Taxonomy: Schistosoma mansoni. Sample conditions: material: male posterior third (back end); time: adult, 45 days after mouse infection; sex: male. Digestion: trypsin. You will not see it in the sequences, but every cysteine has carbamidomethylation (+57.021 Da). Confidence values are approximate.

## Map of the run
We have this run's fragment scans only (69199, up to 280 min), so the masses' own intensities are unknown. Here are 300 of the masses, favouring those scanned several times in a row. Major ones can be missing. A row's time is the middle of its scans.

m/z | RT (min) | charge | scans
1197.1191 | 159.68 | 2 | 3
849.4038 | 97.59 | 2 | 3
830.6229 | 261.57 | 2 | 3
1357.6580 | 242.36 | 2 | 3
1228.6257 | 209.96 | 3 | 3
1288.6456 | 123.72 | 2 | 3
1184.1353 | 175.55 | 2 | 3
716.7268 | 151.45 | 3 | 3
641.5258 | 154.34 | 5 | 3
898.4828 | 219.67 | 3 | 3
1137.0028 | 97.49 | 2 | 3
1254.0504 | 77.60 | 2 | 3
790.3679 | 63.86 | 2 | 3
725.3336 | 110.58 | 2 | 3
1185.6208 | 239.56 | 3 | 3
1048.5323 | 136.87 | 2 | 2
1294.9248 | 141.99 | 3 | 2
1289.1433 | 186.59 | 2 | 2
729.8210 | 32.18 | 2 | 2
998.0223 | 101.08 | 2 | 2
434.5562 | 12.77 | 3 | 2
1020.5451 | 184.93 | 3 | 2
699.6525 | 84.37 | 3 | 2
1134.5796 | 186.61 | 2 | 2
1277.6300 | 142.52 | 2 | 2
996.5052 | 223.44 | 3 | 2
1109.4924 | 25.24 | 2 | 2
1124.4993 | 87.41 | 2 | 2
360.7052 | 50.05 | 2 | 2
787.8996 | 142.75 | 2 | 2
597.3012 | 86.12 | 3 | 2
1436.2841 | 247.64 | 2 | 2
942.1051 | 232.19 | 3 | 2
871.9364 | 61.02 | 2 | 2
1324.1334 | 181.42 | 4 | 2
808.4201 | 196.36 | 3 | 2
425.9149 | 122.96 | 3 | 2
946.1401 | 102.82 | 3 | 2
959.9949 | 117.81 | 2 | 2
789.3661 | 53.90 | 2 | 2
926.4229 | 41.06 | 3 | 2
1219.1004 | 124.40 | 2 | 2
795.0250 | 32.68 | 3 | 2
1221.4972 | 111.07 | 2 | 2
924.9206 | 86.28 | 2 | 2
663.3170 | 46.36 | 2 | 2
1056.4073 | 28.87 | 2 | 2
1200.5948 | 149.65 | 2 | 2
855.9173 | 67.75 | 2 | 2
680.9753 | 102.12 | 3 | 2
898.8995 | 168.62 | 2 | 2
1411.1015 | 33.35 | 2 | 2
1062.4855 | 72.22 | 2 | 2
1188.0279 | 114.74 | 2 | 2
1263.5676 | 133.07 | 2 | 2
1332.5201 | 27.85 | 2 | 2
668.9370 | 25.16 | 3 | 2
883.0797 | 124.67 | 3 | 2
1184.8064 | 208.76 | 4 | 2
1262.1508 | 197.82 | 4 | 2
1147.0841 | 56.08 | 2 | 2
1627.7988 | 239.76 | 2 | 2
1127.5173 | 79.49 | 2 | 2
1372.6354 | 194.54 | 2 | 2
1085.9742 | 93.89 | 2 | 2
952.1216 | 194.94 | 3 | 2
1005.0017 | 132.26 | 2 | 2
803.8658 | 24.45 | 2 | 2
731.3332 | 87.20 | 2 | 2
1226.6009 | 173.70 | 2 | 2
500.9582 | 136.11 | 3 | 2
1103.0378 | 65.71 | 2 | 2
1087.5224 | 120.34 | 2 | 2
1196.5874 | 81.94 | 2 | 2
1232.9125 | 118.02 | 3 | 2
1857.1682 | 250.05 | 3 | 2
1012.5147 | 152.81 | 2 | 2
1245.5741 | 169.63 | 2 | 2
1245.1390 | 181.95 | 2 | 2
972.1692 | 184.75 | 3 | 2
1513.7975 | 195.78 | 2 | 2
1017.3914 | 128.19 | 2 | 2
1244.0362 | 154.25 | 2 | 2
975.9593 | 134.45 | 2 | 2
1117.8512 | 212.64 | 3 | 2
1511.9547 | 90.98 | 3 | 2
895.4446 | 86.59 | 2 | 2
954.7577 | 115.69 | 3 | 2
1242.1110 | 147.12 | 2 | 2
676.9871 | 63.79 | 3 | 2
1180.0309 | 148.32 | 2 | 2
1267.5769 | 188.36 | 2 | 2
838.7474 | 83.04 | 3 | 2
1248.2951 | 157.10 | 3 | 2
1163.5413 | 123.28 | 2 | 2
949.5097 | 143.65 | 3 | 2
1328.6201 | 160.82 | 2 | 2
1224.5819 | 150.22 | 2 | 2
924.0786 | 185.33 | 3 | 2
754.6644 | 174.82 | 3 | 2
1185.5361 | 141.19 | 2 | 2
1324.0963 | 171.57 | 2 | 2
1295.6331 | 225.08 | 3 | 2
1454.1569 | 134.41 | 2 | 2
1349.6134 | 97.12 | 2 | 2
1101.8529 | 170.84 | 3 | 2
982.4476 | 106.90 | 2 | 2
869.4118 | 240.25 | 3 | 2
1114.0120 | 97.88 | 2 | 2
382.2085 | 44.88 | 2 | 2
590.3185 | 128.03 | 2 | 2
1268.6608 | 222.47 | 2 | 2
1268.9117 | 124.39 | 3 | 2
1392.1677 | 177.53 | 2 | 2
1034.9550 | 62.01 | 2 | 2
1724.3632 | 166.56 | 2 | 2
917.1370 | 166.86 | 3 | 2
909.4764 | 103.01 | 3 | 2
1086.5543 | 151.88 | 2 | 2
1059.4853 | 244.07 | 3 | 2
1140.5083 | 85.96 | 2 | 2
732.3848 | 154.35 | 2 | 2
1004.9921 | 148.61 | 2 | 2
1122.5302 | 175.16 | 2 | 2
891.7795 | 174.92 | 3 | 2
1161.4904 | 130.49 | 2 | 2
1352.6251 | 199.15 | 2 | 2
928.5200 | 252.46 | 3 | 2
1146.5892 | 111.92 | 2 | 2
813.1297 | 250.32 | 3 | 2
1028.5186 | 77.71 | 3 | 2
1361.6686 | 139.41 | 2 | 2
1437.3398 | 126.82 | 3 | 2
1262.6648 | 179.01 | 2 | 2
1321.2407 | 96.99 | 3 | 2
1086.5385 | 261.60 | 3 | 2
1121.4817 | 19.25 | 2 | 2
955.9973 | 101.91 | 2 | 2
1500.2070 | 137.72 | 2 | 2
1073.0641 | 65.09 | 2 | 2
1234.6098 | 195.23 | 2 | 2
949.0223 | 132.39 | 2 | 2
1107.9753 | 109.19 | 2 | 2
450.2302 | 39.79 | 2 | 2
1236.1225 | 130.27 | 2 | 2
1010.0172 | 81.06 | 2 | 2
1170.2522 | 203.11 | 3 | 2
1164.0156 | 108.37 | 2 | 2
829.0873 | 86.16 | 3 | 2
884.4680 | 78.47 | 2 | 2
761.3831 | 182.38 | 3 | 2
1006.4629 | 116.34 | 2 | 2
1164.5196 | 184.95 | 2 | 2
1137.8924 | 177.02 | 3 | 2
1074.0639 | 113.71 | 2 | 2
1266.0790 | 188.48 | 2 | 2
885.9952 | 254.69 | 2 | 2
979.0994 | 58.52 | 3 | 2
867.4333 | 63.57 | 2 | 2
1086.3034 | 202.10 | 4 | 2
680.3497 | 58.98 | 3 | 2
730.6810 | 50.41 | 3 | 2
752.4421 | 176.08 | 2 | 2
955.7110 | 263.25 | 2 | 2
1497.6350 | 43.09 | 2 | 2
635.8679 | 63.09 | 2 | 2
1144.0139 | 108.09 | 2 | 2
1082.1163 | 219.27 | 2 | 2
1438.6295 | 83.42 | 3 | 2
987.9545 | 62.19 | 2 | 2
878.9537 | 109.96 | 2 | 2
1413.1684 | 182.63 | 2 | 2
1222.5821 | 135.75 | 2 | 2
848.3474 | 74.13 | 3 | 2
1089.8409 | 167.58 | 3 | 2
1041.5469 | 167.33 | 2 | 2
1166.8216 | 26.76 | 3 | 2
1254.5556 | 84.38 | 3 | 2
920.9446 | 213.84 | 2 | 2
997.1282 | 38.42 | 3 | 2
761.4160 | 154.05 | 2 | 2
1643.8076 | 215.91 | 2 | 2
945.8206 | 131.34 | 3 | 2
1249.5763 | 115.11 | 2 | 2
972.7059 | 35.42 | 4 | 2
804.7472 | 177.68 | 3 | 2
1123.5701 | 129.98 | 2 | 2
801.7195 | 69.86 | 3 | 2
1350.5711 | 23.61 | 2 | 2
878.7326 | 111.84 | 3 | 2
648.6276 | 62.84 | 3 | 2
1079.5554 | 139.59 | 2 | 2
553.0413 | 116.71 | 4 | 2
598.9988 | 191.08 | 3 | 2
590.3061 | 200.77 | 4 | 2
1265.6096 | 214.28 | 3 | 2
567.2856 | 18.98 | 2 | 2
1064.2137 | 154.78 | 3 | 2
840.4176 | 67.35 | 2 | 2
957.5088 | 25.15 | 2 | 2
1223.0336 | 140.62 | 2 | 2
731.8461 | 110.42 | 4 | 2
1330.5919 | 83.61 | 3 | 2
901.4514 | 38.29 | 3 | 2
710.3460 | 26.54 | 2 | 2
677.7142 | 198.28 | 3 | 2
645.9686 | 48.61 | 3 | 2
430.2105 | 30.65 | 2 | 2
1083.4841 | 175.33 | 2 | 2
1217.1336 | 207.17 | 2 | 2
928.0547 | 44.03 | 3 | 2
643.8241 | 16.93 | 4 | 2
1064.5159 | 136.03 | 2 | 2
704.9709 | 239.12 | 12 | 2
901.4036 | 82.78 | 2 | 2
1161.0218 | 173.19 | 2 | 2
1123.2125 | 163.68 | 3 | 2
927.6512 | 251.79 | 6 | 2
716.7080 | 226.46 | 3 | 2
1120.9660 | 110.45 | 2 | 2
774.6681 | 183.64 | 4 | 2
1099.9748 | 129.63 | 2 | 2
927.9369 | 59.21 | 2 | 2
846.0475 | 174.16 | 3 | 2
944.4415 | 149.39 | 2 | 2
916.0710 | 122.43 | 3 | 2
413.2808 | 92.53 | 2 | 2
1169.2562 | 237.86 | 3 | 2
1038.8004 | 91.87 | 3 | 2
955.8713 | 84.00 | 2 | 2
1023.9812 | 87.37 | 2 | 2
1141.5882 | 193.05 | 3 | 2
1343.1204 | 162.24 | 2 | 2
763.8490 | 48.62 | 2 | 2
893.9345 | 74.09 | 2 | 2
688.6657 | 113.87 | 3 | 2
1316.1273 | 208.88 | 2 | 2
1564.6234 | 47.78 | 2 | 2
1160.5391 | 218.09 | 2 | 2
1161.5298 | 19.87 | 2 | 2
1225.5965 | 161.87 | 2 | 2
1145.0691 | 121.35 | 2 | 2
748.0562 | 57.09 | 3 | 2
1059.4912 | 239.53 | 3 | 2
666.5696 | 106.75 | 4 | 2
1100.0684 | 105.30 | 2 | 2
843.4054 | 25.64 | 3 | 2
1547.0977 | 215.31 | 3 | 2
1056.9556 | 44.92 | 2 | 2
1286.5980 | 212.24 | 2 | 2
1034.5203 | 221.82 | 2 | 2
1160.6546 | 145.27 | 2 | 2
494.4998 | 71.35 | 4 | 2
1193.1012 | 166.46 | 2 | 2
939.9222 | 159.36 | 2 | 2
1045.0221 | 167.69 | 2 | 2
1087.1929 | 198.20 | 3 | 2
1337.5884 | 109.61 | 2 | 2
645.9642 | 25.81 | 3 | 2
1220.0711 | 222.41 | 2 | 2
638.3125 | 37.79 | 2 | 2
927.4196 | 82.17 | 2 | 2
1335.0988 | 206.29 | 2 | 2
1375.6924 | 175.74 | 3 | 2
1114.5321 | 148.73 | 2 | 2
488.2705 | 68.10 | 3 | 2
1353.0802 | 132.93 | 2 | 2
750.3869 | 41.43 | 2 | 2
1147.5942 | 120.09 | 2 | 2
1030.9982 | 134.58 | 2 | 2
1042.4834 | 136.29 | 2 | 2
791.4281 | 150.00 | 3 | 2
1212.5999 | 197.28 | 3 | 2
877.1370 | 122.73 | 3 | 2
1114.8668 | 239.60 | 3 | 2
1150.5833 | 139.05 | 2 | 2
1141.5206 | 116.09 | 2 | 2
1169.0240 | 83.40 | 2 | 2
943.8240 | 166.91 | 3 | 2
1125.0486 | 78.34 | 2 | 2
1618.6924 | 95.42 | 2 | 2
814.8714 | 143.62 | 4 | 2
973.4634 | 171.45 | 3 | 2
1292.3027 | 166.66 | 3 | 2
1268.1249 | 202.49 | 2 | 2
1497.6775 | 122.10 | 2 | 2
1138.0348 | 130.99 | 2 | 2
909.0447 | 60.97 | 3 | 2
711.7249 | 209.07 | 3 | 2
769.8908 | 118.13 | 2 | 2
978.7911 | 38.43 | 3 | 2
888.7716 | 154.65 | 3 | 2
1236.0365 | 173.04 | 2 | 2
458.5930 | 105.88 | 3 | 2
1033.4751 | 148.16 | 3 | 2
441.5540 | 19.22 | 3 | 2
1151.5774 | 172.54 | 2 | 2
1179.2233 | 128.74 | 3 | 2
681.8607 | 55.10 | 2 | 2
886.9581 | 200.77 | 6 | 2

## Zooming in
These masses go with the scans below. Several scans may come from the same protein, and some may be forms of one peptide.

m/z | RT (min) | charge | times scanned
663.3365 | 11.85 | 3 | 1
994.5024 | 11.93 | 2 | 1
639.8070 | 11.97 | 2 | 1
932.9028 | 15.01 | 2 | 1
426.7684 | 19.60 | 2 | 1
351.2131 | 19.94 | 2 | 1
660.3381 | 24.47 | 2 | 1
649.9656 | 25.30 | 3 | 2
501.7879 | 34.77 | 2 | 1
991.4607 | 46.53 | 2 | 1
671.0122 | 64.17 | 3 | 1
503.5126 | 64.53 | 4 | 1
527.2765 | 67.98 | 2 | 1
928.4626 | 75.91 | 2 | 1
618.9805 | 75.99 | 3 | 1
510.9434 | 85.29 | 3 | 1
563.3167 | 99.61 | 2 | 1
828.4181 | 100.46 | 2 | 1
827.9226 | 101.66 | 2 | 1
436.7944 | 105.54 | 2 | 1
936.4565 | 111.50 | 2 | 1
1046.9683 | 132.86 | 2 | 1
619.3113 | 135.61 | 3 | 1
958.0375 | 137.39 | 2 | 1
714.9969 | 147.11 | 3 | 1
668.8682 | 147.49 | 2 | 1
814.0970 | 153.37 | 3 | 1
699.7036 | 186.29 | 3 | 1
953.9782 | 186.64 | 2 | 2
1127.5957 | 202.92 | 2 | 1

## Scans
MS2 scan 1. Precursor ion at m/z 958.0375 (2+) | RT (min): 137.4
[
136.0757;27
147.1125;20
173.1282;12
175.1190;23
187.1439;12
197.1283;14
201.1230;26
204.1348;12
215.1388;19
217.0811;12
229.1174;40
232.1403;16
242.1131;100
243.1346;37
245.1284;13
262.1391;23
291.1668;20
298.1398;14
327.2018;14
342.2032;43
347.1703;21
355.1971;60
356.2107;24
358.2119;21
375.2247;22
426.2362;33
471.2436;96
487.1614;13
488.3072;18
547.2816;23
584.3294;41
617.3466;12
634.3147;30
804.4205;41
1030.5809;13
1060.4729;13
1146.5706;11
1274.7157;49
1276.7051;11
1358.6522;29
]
Identified fragments: 147.1125 y1, 204.1348 y2, 291.1668 y3, 547.2816 y7, 634.3147 y8, 804.4205 y10, 1030.5809 y12, 1274.7157 y14, 242.1131 b2, 355.1971 b3, 426.2362 b4, 327.2018 a3, 358.2119 PFL internal
Candidate peptides:
1. (ac)-AQIASKPFLIGISGGAASGK | almost certain

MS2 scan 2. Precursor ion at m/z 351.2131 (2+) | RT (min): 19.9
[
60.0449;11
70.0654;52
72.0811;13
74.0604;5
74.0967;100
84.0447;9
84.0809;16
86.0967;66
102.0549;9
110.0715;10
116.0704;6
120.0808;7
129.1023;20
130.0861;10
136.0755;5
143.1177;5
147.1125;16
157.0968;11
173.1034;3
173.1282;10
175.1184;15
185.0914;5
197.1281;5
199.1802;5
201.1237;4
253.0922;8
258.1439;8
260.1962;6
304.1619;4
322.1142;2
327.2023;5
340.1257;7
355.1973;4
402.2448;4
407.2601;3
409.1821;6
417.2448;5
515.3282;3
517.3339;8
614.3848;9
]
Identified fragments: 147.1125 y1, 260.1962 y2, 517.3339 y5, 614.3848 y6, 185.0914 b2, 129.1023 y1-18, 130.0861 y1-17, 60.0449 a1, 157.0968 a2, 258.1439 SGL internal, 355.1973 PSGL internal, 70.0654 immonium P, 84.0809 immonium K-17, 86.0967 immonium L/I
Candidate peptides:
1. SPSGLIK | highly likely

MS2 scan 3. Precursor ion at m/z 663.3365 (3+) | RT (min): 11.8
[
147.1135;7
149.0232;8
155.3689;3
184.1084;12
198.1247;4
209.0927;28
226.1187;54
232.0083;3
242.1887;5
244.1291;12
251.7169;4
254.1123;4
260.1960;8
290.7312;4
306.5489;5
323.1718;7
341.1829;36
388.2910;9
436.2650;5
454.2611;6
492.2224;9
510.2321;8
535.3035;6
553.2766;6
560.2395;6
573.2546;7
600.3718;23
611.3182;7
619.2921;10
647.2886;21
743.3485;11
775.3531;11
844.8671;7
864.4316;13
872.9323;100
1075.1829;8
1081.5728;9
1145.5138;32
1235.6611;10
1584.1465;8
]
Identified fragments: 147.1135 y1, 260.1960 y2, 388.2910 y3, 600.3718 y5, 1235.6611 y10, 872.9323 y15^2+, 244.1291 b2, 341.1829 b3, 743.3485 b13^2+, 242.1887 y2-18, 1081.5728 y9-17, 864.4316 y15-17^2+, 226.1187 b2-18, 323.1718 b3-18, 510.2321 PSSTH internal, 647.2886 PSSTHH internal
Candidate peptides:
1. DKPSSTHHQQNQPDKLK | almost certain

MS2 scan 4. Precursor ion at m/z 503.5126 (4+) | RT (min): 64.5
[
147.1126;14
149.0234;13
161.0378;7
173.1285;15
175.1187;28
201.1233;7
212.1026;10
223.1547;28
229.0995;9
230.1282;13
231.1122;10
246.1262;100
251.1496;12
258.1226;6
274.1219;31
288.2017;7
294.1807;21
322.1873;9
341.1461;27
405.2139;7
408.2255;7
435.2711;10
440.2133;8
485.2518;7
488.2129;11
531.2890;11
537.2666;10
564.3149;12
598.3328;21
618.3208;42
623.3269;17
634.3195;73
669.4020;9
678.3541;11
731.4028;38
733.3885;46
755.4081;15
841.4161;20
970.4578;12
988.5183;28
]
Identified fragments: 175.1187 y1, 322.1873 y2, 435.2711 y3, 564.3149 y4, 678.3541 y5, 841.4161 y6, 970.4578 y7, 598.3328 b5
Candidate peptides:
1. RKPTDVTDKEYNELFR | almost certain

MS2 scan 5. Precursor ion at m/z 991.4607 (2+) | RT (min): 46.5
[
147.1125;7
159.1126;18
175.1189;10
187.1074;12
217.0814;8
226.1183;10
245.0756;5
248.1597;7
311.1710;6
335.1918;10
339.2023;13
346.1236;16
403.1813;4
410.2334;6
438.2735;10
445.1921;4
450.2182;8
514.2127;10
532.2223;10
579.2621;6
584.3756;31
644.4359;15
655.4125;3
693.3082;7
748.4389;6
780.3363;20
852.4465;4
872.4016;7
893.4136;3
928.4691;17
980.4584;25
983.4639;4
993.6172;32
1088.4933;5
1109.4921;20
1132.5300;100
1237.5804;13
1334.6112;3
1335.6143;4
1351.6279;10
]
Identified fragments: 147.1125 y1, 248.1597 y2, 335.1918 y3, 450.2182 y4, 579.2621 y5, 693.3082 y6, 780.3363 y7, 893.4136 y8, 980.4584 y9, 1109.4921 y10, 1237.5804 y11, 1351.6279 y12, 187.1074 b2, 403.1813 b4, 532.2223 b5, 1334.6112 y12-17, 514.2127 b5-18, 159.1126 a2, 346.1236 TDE internal, 445.1921 VTDE internal, 1335.6143 y12-17 isotope
Candidate peptides:
1. SVTDEVNKESISNEDSTK | almost certain

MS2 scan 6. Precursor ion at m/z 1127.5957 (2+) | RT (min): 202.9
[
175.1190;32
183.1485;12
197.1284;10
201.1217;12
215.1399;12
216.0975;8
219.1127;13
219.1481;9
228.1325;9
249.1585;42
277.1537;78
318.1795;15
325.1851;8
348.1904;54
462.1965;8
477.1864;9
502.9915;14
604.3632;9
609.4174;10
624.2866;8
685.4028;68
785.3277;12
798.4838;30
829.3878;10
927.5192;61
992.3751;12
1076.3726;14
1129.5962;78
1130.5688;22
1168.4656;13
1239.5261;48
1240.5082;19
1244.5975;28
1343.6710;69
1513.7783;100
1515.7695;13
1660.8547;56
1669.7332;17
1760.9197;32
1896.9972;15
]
Identified fragments: 175.1190 y1, 685.4028 y6, 798.4838 y7, 927.5192 y8, 1129.5962 y10, 1244.5975 y11, 1343.6710 y12, 1513.7783 y14, 1660.8547 y15, 277.1537 b2, 348.1904 b3, 249.1585 a2, 219.1127 AF internal, 228.1325 LN internal, 318.1795 AFV internal, 325.1851 PLN internal
Candidate peptides:
1. YLAFVFGIVDSDELPLNVSR | almost certain

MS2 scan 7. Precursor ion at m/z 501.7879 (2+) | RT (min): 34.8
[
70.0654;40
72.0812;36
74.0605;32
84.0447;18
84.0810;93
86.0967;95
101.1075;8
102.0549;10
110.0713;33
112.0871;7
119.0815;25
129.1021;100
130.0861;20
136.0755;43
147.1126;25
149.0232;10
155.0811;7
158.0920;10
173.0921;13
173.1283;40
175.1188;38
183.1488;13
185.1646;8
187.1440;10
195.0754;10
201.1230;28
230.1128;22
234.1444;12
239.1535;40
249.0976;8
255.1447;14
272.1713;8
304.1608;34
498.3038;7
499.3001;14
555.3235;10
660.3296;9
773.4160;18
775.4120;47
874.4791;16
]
Identified fragments: 175.1188 y1, 272.1713 y2, 499.3001 y4, 775.4120 y6, 874.4791 y7, 158.0920 y1-17, 255.1447 y2-17, 101.1075 a1, 70.0654 immonium P, 72.0812 immonium V, 84.0447 immonium E-18, 84.0810 immonium K-17, 86.0967 immonium L/I, 102.0549 immonium E, 112.0871 immonium R-17
Candidate peptides:
1. KVFEINPR | almost certain

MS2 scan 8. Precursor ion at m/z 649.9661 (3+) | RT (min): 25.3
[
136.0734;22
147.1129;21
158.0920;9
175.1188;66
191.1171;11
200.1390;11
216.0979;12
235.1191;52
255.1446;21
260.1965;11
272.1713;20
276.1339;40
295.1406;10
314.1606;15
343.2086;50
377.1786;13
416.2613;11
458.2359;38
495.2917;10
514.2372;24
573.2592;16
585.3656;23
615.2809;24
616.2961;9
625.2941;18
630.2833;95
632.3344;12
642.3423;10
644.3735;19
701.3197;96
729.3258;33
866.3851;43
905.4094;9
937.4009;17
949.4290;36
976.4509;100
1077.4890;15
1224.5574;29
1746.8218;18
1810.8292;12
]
Identified fragments: 175.1188 y1, 377.1786 y3, 514.2372 y4, 615.2809 y5, 729.3258 y6, 866.3851 y7, 701.3197 y11^2+, 1810.8292 y15, 235.1191 b2, 158.0920 y1-17, 949.4290 y8-64, 1224.5574 y10-64, 1746.8218 y15-64, 314.1606 b3-18
Candidate peptides:
1. HPPTNIFQM(ox)HNTHSDR | almost certain

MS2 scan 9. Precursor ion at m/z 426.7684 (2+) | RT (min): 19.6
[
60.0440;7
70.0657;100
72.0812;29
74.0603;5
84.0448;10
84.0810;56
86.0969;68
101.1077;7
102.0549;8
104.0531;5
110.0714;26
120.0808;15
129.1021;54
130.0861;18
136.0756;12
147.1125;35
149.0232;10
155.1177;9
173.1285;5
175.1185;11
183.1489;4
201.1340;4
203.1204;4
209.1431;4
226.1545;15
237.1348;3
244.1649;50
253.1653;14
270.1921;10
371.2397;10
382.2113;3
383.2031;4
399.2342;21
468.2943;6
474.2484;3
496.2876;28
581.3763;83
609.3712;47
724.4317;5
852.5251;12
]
Identified fragments: 147.1125 y1, 244.1649 y2, 270.1921 b2, 399.2342 b3, 496.2876 b4, 609.3712 b5, 129.1021 y1-18, 130.0861 y1-17, 226.1545 y2-18, 253.1653 b2-17, 382.2113 b3-17, 371.2397 a3, 468.2943 a4, 581.3763 a5, 852.5251 p, 383.2031 REP internal, 70.0657 immonium P, 84.0448 immonium E-18, 84.0810 immonium K-17, 86.0969 immonium L/I, 101.1077 immonium K, 102.0549 immonium E
Candidate peptides:
1. LREPLPK | almost certain

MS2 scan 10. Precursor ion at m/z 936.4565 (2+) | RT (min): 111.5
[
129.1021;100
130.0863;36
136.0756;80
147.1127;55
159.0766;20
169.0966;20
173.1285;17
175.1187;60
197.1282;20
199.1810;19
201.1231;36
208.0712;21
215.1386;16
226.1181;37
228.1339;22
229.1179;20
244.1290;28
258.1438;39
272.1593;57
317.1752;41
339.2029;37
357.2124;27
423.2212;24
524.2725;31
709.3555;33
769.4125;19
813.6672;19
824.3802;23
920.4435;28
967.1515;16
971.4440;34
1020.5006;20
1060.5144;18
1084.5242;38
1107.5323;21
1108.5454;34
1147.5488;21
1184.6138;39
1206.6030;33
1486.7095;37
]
Identified fragments: 147.1127 y1, 423.2212 y3, 524.2725 y4, 709.3555 y6, 824.3802 y7, 971.4440 y8, 1084.5242 y9, 244.1290 b2, 357.2124 b3, 129.1021 y1-18, 130.0863 y1-17, 258.1438 y2-18, 226.1181 b2-18, 339.2029 b3-18
Candidate peptides:
1. DKLANM(ox)VLFDNATFEK | highly likely

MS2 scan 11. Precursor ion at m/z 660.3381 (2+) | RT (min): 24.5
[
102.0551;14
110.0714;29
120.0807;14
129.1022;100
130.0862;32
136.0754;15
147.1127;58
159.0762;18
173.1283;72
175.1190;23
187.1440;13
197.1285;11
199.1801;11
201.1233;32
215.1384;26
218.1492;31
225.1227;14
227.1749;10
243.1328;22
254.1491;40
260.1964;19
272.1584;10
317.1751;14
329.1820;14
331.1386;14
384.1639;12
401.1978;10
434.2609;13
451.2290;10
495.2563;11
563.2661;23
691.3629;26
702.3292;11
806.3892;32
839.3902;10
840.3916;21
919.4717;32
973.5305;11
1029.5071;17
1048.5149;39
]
Identified fragments: 147.1127 y1, 218.1492 y2, 563.2661 y5, 691.3629 y6, 806.3892 y7, 919.4717 y8, 1048.5149 y9, 159.0762 b2, 272.1584 b3, 129.1022 y1-18, 130.0862 y1-17, 201.1233 y2-17, 329.1820 y3-18, 254.1491 b3-18, 187.1440 TI-28 internal, 197.1285 TI-18 internal, 215.1384 TI internal, 225.1227 IE-18 internal, 243.1328 IE internal, 102.0551 immonium E
Candidate peptides:
1. GTIELDKSEEAK | almost certain

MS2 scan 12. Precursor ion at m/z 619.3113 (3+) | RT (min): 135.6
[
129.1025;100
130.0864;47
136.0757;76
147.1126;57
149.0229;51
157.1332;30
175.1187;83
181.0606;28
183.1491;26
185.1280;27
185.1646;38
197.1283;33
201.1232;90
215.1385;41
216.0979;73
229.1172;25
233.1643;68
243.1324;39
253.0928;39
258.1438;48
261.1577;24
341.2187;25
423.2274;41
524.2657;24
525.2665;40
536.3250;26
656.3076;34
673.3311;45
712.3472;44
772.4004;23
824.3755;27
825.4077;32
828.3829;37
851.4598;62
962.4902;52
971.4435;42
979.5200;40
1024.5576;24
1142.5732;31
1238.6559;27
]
Relative to scan 10, the neutral mass is about 15.99 Da lighter. Shared peaks include scan 10's y1, y4, y7 and y8.
Identified fragments: 147.1126 y1, 524.2657 y4, 824.3755 y7, 971.4435 y8, 673.3311 b6, 772.4004 b7, 129.1025 y1-18, 130.0864 y1-17, 258.1438 y2-18, 525.2665 b5-17, 656.3076 b6-17
Candidate peptides:
1. DKLANMVLFDNATFEK | highly likely

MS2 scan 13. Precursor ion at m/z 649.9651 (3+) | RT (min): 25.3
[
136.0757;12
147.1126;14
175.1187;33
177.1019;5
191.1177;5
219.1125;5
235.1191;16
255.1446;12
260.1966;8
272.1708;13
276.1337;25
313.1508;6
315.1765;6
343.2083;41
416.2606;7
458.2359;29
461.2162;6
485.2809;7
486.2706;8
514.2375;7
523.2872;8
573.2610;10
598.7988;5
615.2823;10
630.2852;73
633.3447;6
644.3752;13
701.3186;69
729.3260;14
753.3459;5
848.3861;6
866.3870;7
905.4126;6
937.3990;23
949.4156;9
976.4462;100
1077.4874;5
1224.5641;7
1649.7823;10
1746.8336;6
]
Same precursor as scan 8 and at about the same time. Shared peaks include scan 8's b2, y1, y4, y5, y6, y7 and y11^2+.
Identified fragments: 175.1187 y1, 514.2375 y4, 615.2823 y5, 729.3260 y6, 866.3870 y7, 701.3186 y11^2+, 235.1191 b2, 949.4156 y8-64, 1077.4874 y9-64, 1649.7823 y14-64, 1746.8336 y15-64, 313.1508 PTN internal, 523.2872 PPTNI internal
Candidate peptides:
1. HPPTNIFQM(ox)HNTHSDR | highly likely

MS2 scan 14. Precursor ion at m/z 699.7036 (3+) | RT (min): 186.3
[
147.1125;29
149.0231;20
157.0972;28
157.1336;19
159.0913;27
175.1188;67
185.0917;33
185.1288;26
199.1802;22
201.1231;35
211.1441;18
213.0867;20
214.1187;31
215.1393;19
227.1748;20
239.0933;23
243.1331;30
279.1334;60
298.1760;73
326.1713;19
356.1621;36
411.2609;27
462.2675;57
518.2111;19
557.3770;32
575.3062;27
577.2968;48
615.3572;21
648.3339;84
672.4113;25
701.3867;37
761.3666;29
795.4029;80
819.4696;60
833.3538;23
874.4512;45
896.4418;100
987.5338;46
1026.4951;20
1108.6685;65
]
Identified fragments: 175.1188 y1, 557.3770 y5, 672.4113 y6, 819.4696 y7, 896.4418 b17-18^2+
Candidate peptides:
1. DDPTISHTANLLFDVAVLR | about even
Looks chimeric with: CVLETFADSLSR (2+, m/z 699.34): 462.2675 y4, 577.2968 y5, 648.3339 y6, 795.4029 y7

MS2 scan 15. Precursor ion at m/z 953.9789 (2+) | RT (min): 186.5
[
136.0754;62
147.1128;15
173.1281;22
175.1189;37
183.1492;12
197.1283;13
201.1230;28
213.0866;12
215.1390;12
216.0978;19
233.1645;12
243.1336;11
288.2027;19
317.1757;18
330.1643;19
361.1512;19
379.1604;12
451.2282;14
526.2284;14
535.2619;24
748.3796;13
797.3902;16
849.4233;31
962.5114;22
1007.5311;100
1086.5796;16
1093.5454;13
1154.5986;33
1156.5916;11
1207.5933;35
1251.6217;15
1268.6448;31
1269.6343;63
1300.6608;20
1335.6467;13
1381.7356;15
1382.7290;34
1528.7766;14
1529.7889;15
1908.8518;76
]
Identified fragments: 175.1189 y1, 535.2619 y4, 797.3902 y6, 1007.5311 y8, 1154.5986 y9, 1268.6448 y10, 1381.7356 y11, 379.1604 b3, 526.2284 b4, 1251.6217 y10-17, 361.1512 b3-18, 1093.5454 b9-17, 216.0978 SQ internal, 136.0754 immonium Y
Candidate peptides:
1. YSQFINFPIYVWSSR | almost certain
Looks chimeric with: TVEMLQNMITSGMNIAR (2+, m/z 954.97): 201.1230 b2, 330.1643 b3, 748.3796 y7, 849.4233 y8, 962.5114 y9, 1207.5933 y11, 1335.6467 y12

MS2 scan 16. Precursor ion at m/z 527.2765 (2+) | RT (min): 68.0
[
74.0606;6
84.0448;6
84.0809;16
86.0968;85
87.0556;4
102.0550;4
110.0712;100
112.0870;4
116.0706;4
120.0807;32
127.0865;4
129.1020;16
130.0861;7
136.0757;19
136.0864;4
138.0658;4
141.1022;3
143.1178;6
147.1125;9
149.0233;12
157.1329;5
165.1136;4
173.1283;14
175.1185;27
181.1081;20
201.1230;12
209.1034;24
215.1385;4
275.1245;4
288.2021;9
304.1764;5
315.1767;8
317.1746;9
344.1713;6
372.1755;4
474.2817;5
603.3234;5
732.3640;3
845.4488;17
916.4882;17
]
Identified fragments: 175.1185 y1, 474.2817 y3, 603.3234 y4, 732.3640 y5, 845.4488 y6, 916.4882 y7, 209.1034 b2, 344.1713 y2-17, 304.1764 b3-18, 181.1081 a2, 372.1755 LEE internal, 84.0448 immonium E-18, 86.0968 immonium L/I, 102.0550 immonium E, 110.0712 immonium H, 112.0870 immonium R-17
Candidate peptides:
1. HALEELWR | almost certain

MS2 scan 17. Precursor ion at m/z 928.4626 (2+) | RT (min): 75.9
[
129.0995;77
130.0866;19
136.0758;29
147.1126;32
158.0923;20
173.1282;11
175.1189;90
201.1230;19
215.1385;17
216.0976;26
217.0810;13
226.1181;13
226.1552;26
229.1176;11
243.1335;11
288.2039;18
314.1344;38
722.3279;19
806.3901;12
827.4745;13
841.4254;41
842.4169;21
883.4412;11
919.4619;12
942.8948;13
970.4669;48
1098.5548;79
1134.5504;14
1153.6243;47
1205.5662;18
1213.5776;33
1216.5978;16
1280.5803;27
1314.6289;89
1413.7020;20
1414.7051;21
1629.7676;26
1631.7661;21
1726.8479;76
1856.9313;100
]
Identified fragments: 175.1189 y1, 841.4254 y6, 970.4669 y7, 1098.5548 y8, 1213.5776 y9, 1314.6289 y10, 1413.7020 y11, 1629.7676 y13, 1726.8479 y14, 226.1552 b2, 158.0923 y1-17, 806.3901 y13-18^2+, 919.4619 p-17^2+, 173.1282 VT-28 internal, 201.1230 VT internal, 215.1385 EL-28 internal, 217.0810 TD internal, 243.1335 EL internal, 314.1344 PTD internal, 136.0758 immonium Y, 1414.7051 y11 isotope
Candidate peptides:
1. KPTDVTDKEYNELFR with an M+1 precursor | almost certain

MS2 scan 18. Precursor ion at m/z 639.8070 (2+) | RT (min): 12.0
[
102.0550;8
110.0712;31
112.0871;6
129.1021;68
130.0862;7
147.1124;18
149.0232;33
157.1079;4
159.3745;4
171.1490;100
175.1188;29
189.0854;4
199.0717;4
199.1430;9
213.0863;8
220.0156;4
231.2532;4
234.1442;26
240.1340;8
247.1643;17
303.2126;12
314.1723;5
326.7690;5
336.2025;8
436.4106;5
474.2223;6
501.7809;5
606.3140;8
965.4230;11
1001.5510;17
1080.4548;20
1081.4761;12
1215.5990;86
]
Identified fragments: 147.1124 y1, 234.1442 y2, 606.3140 y5, 965.4230 y8, 1080.4548 y9, 199.1430 b2, 314.1723 b3, 129.1021 y1-18, 130.0862 y1-17, 474.2223 y8-18^2+, 171.1490 a2, 102.0550 immonium E
Candidate peptides:
1. VVDTEEKEDSK | almost certain

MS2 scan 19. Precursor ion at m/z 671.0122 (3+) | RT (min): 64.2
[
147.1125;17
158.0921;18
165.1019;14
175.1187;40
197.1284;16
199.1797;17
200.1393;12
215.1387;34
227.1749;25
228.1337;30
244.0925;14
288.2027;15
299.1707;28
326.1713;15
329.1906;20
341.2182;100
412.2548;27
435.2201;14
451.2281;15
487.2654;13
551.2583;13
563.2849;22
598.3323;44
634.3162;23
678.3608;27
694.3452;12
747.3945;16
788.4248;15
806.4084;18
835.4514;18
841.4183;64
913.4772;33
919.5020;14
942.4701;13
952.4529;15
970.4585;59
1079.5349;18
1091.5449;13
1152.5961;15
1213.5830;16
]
The same neutral mass as scan 4, at another charge and at about the same time. The peaks in common include that scan's b5, y1, y5, y6 and y7.
Identified fragments: 175.1187 y1, 678.3608 y5, 841.4183 y6, 970.4585 y7, 1213.5830 y9, 598.3323 b5, 913.4772 b8, 158.0921 y1-17, 952.4529 y7-18, 1152.5961 b10-18
Candidate peptides:
1. RKPTDVTDKEYNELFR | highly likely

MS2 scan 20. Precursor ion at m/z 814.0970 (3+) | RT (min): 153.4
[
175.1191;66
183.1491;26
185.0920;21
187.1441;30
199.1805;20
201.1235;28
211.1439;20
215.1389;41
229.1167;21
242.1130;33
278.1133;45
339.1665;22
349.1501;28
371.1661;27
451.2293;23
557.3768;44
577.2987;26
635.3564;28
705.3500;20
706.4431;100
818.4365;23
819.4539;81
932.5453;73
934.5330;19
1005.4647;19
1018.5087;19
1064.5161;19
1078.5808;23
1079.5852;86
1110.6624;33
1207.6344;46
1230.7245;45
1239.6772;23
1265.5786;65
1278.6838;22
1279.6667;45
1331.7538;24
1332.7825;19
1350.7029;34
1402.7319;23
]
Identified fragments: 175.1191 y1, 557.3768 y5, 932.5453 y8, 1230.7245 y11, 1331.7538 y12, 1018.5087 b19-18^2+
Candidate peptides:
1. TNKDDPTISHTANLLFDVAVLR | about even

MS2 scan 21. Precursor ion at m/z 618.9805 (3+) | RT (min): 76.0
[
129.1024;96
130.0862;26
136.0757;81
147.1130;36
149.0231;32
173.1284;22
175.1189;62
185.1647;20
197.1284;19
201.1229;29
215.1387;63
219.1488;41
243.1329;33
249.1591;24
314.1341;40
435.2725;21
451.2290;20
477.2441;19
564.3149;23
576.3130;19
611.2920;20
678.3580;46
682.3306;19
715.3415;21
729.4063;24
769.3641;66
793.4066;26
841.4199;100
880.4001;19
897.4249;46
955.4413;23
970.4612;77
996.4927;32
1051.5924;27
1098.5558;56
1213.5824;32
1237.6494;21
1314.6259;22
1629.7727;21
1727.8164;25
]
Compared with scan 19, this peptide measures about 156.10 Da lighter. Recurring here: scan 19's y1, y5, y6, y7 and y9.
Identified fragments: 175.1189 y1, 435.2725 y3, 564.3149 y4, 678.3580 y5, 841.4199 y6, 970.4612 y7, 1098.5558 y8, 1213.5824 y9, 1314.6259 y10, 1629.7727 y13, 996.4927 b9-18, 314.1341 PTD internal, 136.0757 immonium Y
Candidate peptides:
1. KPTDVTDKEYNELFR | almost certain
Looks chimeric with: EIVQSAGFTMR (2+, m/z 619.82): 243.1329 b2, 611.2920 y5, 682.3306 y6, 769.3641 y7, 897.4249 y8

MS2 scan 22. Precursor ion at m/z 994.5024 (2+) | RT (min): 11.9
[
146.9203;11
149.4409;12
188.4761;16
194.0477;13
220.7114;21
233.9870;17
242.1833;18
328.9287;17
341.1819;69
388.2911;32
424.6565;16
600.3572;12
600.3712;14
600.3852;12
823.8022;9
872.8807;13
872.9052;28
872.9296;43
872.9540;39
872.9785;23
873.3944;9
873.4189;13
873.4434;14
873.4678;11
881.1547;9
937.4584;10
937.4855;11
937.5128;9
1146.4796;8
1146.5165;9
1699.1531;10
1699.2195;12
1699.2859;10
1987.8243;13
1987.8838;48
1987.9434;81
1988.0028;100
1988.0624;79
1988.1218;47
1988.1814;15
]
Same neutral mass as scan 3, in a different charge state and at about the same time. Recurring here: scan 3's b3, y3, y5 and y15^2+.
Identified fragments: 388.2911 y3, 600.3712 y5, 872.9296 y15^2+, 341.1819 b3, 1146.5165 b10, 873.3944 b8-17, 1988.0028 p
Candidate peptides:
1. DKPSSTHHQQNQPDKLK | highly likely

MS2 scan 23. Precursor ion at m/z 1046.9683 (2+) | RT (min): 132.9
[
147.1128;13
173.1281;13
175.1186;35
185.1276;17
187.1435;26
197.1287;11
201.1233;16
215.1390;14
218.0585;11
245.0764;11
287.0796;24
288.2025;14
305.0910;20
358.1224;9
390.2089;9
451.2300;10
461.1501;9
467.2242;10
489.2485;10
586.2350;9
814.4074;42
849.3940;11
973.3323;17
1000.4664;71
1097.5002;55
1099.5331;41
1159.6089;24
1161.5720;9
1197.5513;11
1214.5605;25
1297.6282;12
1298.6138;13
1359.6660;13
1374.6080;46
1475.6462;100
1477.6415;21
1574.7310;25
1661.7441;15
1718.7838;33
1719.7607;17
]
Identified fragments: 175.1186 y1, 467.2242 y3, 814.4074 y6, 1000.4664 y8, 1099.5331 y9, 1214.5605 y10, 1374.6080 y11, 1475.6462 y12, 1574.7310 y13, 1661.7441 y14, 1718.7838 y15, 215.1390 b2, 1197.5513 y10-17, 197.1287 b2-18, 187.1435 a2, 173.1281 VT-28 internal, 201.1233 VT internal, 218.0585 CG internal, 287.0796 CGS-18 internal, 305.0910 CGS internal
Candidate peptides:
1. TLCGSVTCDVGESFLYER | almost certain

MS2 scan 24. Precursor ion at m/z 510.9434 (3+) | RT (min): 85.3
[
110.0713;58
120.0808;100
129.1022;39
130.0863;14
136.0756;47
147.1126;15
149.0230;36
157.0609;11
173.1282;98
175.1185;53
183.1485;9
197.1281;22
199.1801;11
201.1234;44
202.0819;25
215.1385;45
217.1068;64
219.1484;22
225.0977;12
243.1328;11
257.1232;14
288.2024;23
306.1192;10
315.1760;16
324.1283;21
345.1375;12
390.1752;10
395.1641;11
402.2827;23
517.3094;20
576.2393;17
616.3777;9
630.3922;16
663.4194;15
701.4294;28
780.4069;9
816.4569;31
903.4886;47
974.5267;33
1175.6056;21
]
Identified fragments: 175.1185 y1, 402.2827 y3, 517.3094 y4, 630.3922 y5, 701.4294 y6, 816.4569 y7, 903.4886 y8, 974.5267 y9, 1175.6056 y11, 243.1328 b2, 215.1385 a2, 345.1375 ASDA internal
Candidate peptides:
1. ELISNASDALDKVR | almost certain

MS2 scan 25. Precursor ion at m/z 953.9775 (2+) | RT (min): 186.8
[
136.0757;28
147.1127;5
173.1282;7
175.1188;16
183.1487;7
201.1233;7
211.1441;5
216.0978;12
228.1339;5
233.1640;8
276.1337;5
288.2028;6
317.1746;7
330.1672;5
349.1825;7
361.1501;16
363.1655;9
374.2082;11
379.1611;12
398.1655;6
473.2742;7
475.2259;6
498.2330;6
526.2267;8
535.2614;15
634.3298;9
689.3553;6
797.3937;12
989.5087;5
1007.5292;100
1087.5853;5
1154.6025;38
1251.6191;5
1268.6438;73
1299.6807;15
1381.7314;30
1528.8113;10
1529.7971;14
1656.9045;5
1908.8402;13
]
Same precursor as scan 15 and at about the same time. Shared peaks include scan 15's b4, y1, y4, y6, y8, y9, y10 and y11.
Identified fragments: 175.1188 y1, 349.1825 y3, 535.2614 y4, 634.3298 y5, 797.3937 y6, 1007.5292 y8, 1154.6025 y9, 1268.6438 y10, 1381.7314 y11, 379.1611 b3, 526.2267 b4, 1251.6191 y10-17, 361.1501 b3-18, 498.2330 a4, 183.1487 PI-28 internal, 211.1441 PI internal, 216.0978 SQ internal, 228.1339 IN internal, 276.1337 QF internal, 363.1655 SQF internal, 374.2082 PIY internal, 473.2742 PIYV internal, 136.0757 immonium Y
Candidate peptides:
1. YSQFINFPIYVWSSR | almost certain

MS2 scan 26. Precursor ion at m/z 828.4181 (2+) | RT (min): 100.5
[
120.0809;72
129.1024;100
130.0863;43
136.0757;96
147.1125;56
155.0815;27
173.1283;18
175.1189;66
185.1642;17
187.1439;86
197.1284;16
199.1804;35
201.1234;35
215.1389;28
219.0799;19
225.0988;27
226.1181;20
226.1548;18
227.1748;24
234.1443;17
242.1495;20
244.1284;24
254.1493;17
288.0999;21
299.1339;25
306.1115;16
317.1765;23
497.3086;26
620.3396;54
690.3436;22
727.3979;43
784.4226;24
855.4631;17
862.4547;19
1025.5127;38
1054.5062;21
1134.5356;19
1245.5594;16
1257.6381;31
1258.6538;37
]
Identified fragments: 147.1125 y1, 1054.5062 y9, 129.1024 y1-18, 130.0863 y1-17, 185.1642 a2, 120.0809 immonium F
Candidate peptides:
1. VIQM(ox)ISELSESQFK with an M+1 precursor | less likely

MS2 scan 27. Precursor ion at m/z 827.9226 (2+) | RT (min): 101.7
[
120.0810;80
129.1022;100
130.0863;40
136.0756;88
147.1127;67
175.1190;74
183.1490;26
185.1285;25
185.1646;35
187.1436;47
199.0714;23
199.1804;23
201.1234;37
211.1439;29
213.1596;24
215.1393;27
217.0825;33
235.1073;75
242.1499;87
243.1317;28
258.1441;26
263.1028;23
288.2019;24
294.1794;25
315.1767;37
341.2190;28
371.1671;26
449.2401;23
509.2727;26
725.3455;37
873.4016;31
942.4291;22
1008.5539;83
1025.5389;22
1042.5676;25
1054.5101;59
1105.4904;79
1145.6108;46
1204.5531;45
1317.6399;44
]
Identified fragments: 147.1127 y1, 294.1794 y2, 509.2727 y4, 725.3455 y6, 1054.5101 y9, 213.1596 b2, 341.2190 b3, 129.1022 y1-18, 130.0863 y1-17, 185.1646 a2, 120.0810 immonium F
Candidate peptides:
1. VIQM(ox)ISELSESQFK | almost certain

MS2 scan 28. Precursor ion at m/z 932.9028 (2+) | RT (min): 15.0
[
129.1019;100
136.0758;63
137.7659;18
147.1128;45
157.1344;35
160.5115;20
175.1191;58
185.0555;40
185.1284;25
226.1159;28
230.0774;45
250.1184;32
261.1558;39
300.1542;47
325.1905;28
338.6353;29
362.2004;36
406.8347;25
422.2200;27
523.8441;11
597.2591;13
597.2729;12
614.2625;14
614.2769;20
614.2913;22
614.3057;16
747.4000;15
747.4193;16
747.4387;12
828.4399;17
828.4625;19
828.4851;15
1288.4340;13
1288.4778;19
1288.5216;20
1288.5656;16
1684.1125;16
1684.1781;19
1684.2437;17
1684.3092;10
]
Identified fragments: 147.1128 y1, 261.1558 y2, 362.2004 y3, 614.2913 y5, 1288.5216 y11, 185.1284 b2, 300.1542 b3, 129.1019 y1-18, 597.2591 y5-17, 157.1344 a2, 136.0758 immonium Y
Candidate peptides:
1. LADNYSN(deam)DNDKHDTNK | less likely
2. LADNYSNDN(deam)DKHDTNK | less likely

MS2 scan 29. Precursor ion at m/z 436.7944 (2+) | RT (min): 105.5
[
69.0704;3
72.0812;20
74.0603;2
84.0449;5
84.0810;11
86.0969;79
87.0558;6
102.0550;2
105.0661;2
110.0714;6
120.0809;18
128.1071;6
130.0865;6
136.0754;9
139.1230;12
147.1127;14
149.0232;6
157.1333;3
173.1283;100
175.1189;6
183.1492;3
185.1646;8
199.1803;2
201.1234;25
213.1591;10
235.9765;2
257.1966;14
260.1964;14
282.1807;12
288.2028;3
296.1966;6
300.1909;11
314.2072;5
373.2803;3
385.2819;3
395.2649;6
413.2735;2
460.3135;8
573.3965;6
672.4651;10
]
Identified fragments: 147.1127 y1, 260.1964 y2, 373.2803 y3, 460.3135 y4, 573.3965 y5, 672.4651 y6, 201.1234 b2, 300.1909 b3, 413.2735 b4, 130.0865 y1-17, 282.1807 b3-18, 395.2649 b4-18, 173.1283 a2, 385.2819 a4, 185.1646 IV-28 internal, 213.1591 IV internal, 296.1966 LSI-18 internal, 314.2072 LSI internal, 72.0812 immonium V, 84.0810 immonium K-17, 86.0969 immonium L/I
Candidate peptides:
1. SIVLSILK | almost certain

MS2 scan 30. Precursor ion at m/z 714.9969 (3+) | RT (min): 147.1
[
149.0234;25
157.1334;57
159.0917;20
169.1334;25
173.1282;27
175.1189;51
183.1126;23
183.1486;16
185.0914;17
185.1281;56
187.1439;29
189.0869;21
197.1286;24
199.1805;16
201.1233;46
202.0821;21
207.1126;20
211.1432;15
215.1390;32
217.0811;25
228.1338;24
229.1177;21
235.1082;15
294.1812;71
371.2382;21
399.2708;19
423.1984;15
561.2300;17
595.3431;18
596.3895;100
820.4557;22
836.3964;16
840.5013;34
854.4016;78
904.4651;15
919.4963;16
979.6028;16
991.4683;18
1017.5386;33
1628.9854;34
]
Identified fragments: 294.1812 y2, 854.4016 y7, 991.4683 y8, 185.1281 b2, 836.3964 y7-18, 157.1334 a2, 561.2300 PNSFD internal
Candidate peptides:
1. LALNSEFDFDHPNSFDFK | about even

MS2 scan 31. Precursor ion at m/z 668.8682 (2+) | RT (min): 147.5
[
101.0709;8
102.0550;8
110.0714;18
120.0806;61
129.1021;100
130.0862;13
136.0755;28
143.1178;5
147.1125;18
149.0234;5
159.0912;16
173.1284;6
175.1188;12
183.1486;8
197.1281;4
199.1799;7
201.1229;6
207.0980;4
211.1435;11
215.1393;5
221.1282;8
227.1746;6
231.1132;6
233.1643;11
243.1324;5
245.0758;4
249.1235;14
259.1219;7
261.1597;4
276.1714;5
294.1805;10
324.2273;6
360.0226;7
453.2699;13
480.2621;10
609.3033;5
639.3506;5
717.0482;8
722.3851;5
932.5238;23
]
Identified fragments: 147.1125 y1, 294.1805 y2, 480.2621 y3, 609.3033 y4, 722.3851 y5, 932.5238 y7, 129.1021 y1-18, 130.0862 y1-17, 276.1714 y2-18, 102.0550 a1, 249.1235 a2, 324.2273 PLL internal, 453.2699 PLLE internal, 639.3506 PLLEW internal, 120.0806 immonium F, 159.0912 immonium W
Candidate peptides:
1. EFKPLLEWFK | almost certain

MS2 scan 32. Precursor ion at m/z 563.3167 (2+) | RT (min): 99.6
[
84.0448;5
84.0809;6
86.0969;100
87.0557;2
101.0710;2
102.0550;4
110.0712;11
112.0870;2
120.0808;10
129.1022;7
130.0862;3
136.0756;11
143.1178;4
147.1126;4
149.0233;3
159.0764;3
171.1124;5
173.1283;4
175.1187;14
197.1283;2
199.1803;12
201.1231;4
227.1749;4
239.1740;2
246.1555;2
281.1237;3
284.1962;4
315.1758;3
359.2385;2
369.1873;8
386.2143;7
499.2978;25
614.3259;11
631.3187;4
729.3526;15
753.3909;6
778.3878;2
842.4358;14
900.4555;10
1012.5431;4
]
Identified fragments: 175.1187 y1, 386.2143 y3, 499.2978 y4, 614.3259 y5, 729.3526 y6, 842.4358 y7, 1012.5431 y9, 171.1124 b2, 284.1962 b3, 369.1873 y3-17, 143.1178 a2, 199.1803 II-28 internal, 227.1749 II internal, 86.0969 immonium L/I, 87.0557 immonium N, 112.0870 immonium R-17
Candidate peptides:
1. LGIIDDLPNR | almost certain

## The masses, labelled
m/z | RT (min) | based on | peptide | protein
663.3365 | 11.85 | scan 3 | DKPSSTHHQQNQPDKLK | HATPase_c domain-containing protein (A0A5K4FAB9)
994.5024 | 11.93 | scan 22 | DKPSSTHHQQNQPDKLK | HATPase_c domain-containing protein (A0A5K4FAB9)
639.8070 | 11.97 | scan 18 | VVDTEEKEDSK | HATPase_c domain-containing protein (A0A5K4FAB9)
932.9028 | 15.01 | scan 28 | LADNYSN(deam)DNDKHDTNK (only a guess) | HATPase_c domain-containing protein (A0A5K4FAB9), if the peptide is right
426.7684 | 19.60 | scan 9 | LREPLPK | HATPase_c domain-containing protein (A0A5K4FAB9)
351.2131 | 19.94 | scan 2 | SPSGLIK | HATPase_c domain-containing protein (A0A5K4FAB9)
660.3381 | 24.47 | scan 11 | GTIELDKSEEAK | HATPase_c domain-containing protein (A0A5K4FAB9)
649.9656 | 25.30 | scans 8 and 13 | HPPTNIFQM(ox)HNTHSDR | HATPase_c domain-containing protein (A0A5K4FAB9)
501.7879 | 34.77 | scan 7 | KVFEINPR | HATPase_c domain-containing protein (A0A5K4FAB9)
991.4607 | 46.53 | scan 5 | SVTDEVNKESISNEDSTK | HATPase_c domain-containing protein (A0A5K4FAB9)
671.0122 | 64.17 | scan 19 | RKPTDVTDKEYNELFR | HATPase_c domain-containing protein (A0A5K4FAB9)
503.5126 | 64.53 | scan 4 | RKPTDVTDKEYNELFR | HATPase_c domain-containing protein (A0A5K4FAB9)
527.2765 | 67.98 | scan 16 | HALEELWR | 40S ribosomal protein S25 (A0A5K4EZD9)
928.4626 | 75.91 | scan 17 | KPTDVTDKEYNELFR with an M+1 precursor | HATPase_c domain-containing protein (A0A5K4FAB9)
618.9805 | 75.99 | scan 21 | KPTDVTDKEYNELFR | HATPase_c domain-containing protein (A0A5K4FAB9)
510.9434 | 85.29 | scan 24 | ELISNASDALDKVR | HATPase_c domain-containing protein (A0A5K4FAB9)
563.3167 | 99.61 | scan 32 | LGIIDDLPNR | HATPase_c domain-containing protein (A0A5K4FAB9)
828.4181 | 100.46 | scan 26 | VIQM(ox)ISELSESQFK with an M+1 precursor (only a guess) | HATPase_c domain-containing protein (A0A5K4FAB9), if the peptide is right
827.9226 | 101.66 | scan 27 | VIQM(ox)ISELSESQFK | HATPase_c domain-containing protein (A0A5K4FAB9)
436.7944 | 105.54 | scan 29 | SIVLSILK | HATPase_c domain-containing protein (A0A5K4FAB9)
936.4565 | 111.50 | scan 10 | DKLANM(ox)VLFDNATFEK | 40S ribosomal protein S25 (A0A5K4EZD9)
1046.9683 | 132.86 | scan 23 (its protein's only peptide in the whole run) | TLCGSVTCDVGESFLYER | Uncharacterized protein (A0A5K4F434) (rests on one peptide)
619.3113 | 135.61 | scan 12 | DKLANMVLFDNATFEK | 40S ribosomal protein S25 (A0A5K4EZD9)
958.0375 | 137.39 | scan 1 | (ac)-AQIASKPFLIGISGGAASGK | uridine/cytidine kinase (G4LVP0)
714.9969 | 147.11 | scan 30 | LALNSEFDFDHPNSFDFK (uncertain) | uridine/cytidine kinase (G4LVP0), if the peptide is right
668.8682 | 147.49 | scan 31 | EFKPLLEWFK | HATPase_c domain-containing protein (A0A5K4FAB9)
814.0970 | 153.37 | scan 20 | TNKDDPTISHTANLLFDVAVLR (uncertain) | HATPase_c domain-containing protein (A0A5K4FAB9), if the peptide is right
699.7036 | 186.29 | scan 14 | DDPTISHTANLLFDVAVLR (uncertain) | HATPase_c domain-containing protein (A0A5K4FAB9), if the peptide is right
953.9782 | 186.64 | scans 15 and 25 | YSQFINFPIYVWSSR | HATPase_c domain-containing protein (A0A5K4FAB9)
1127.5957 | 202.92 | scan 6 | YLAFVFGIVDSDELPLNVSR | HATPase_c domain-containing protein (A0A5K4FAB9)

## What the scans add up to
- Scans 2, 3, 4, 5, 6, 7, 8, 9, 11, 13, 15, 17, 18, 19, 21, 22, 24, 25, 27, 29, 31 and 32: 17 peptides of HATPase_c domain-containing protein (A0A5K4FAB9). These scans cover residues 103-116, 270-284, 289-299, 339-354, 386-401, 422-441, 461-474, 486-495, 586-597, 606-615, 674-681, 758-775, 1328-1344, 1906-1912, 1945-1951 and 2564-2571 of its 2600 residues. Scans 14, 20, 26 and 28 may belong here too.
- Scans 10, 12 and 16: 2 peptides of 40S ribosomal protein S25 (A0A5K4EZD9). These scans cover residues 40-55 and 84-91 of its 114 residues.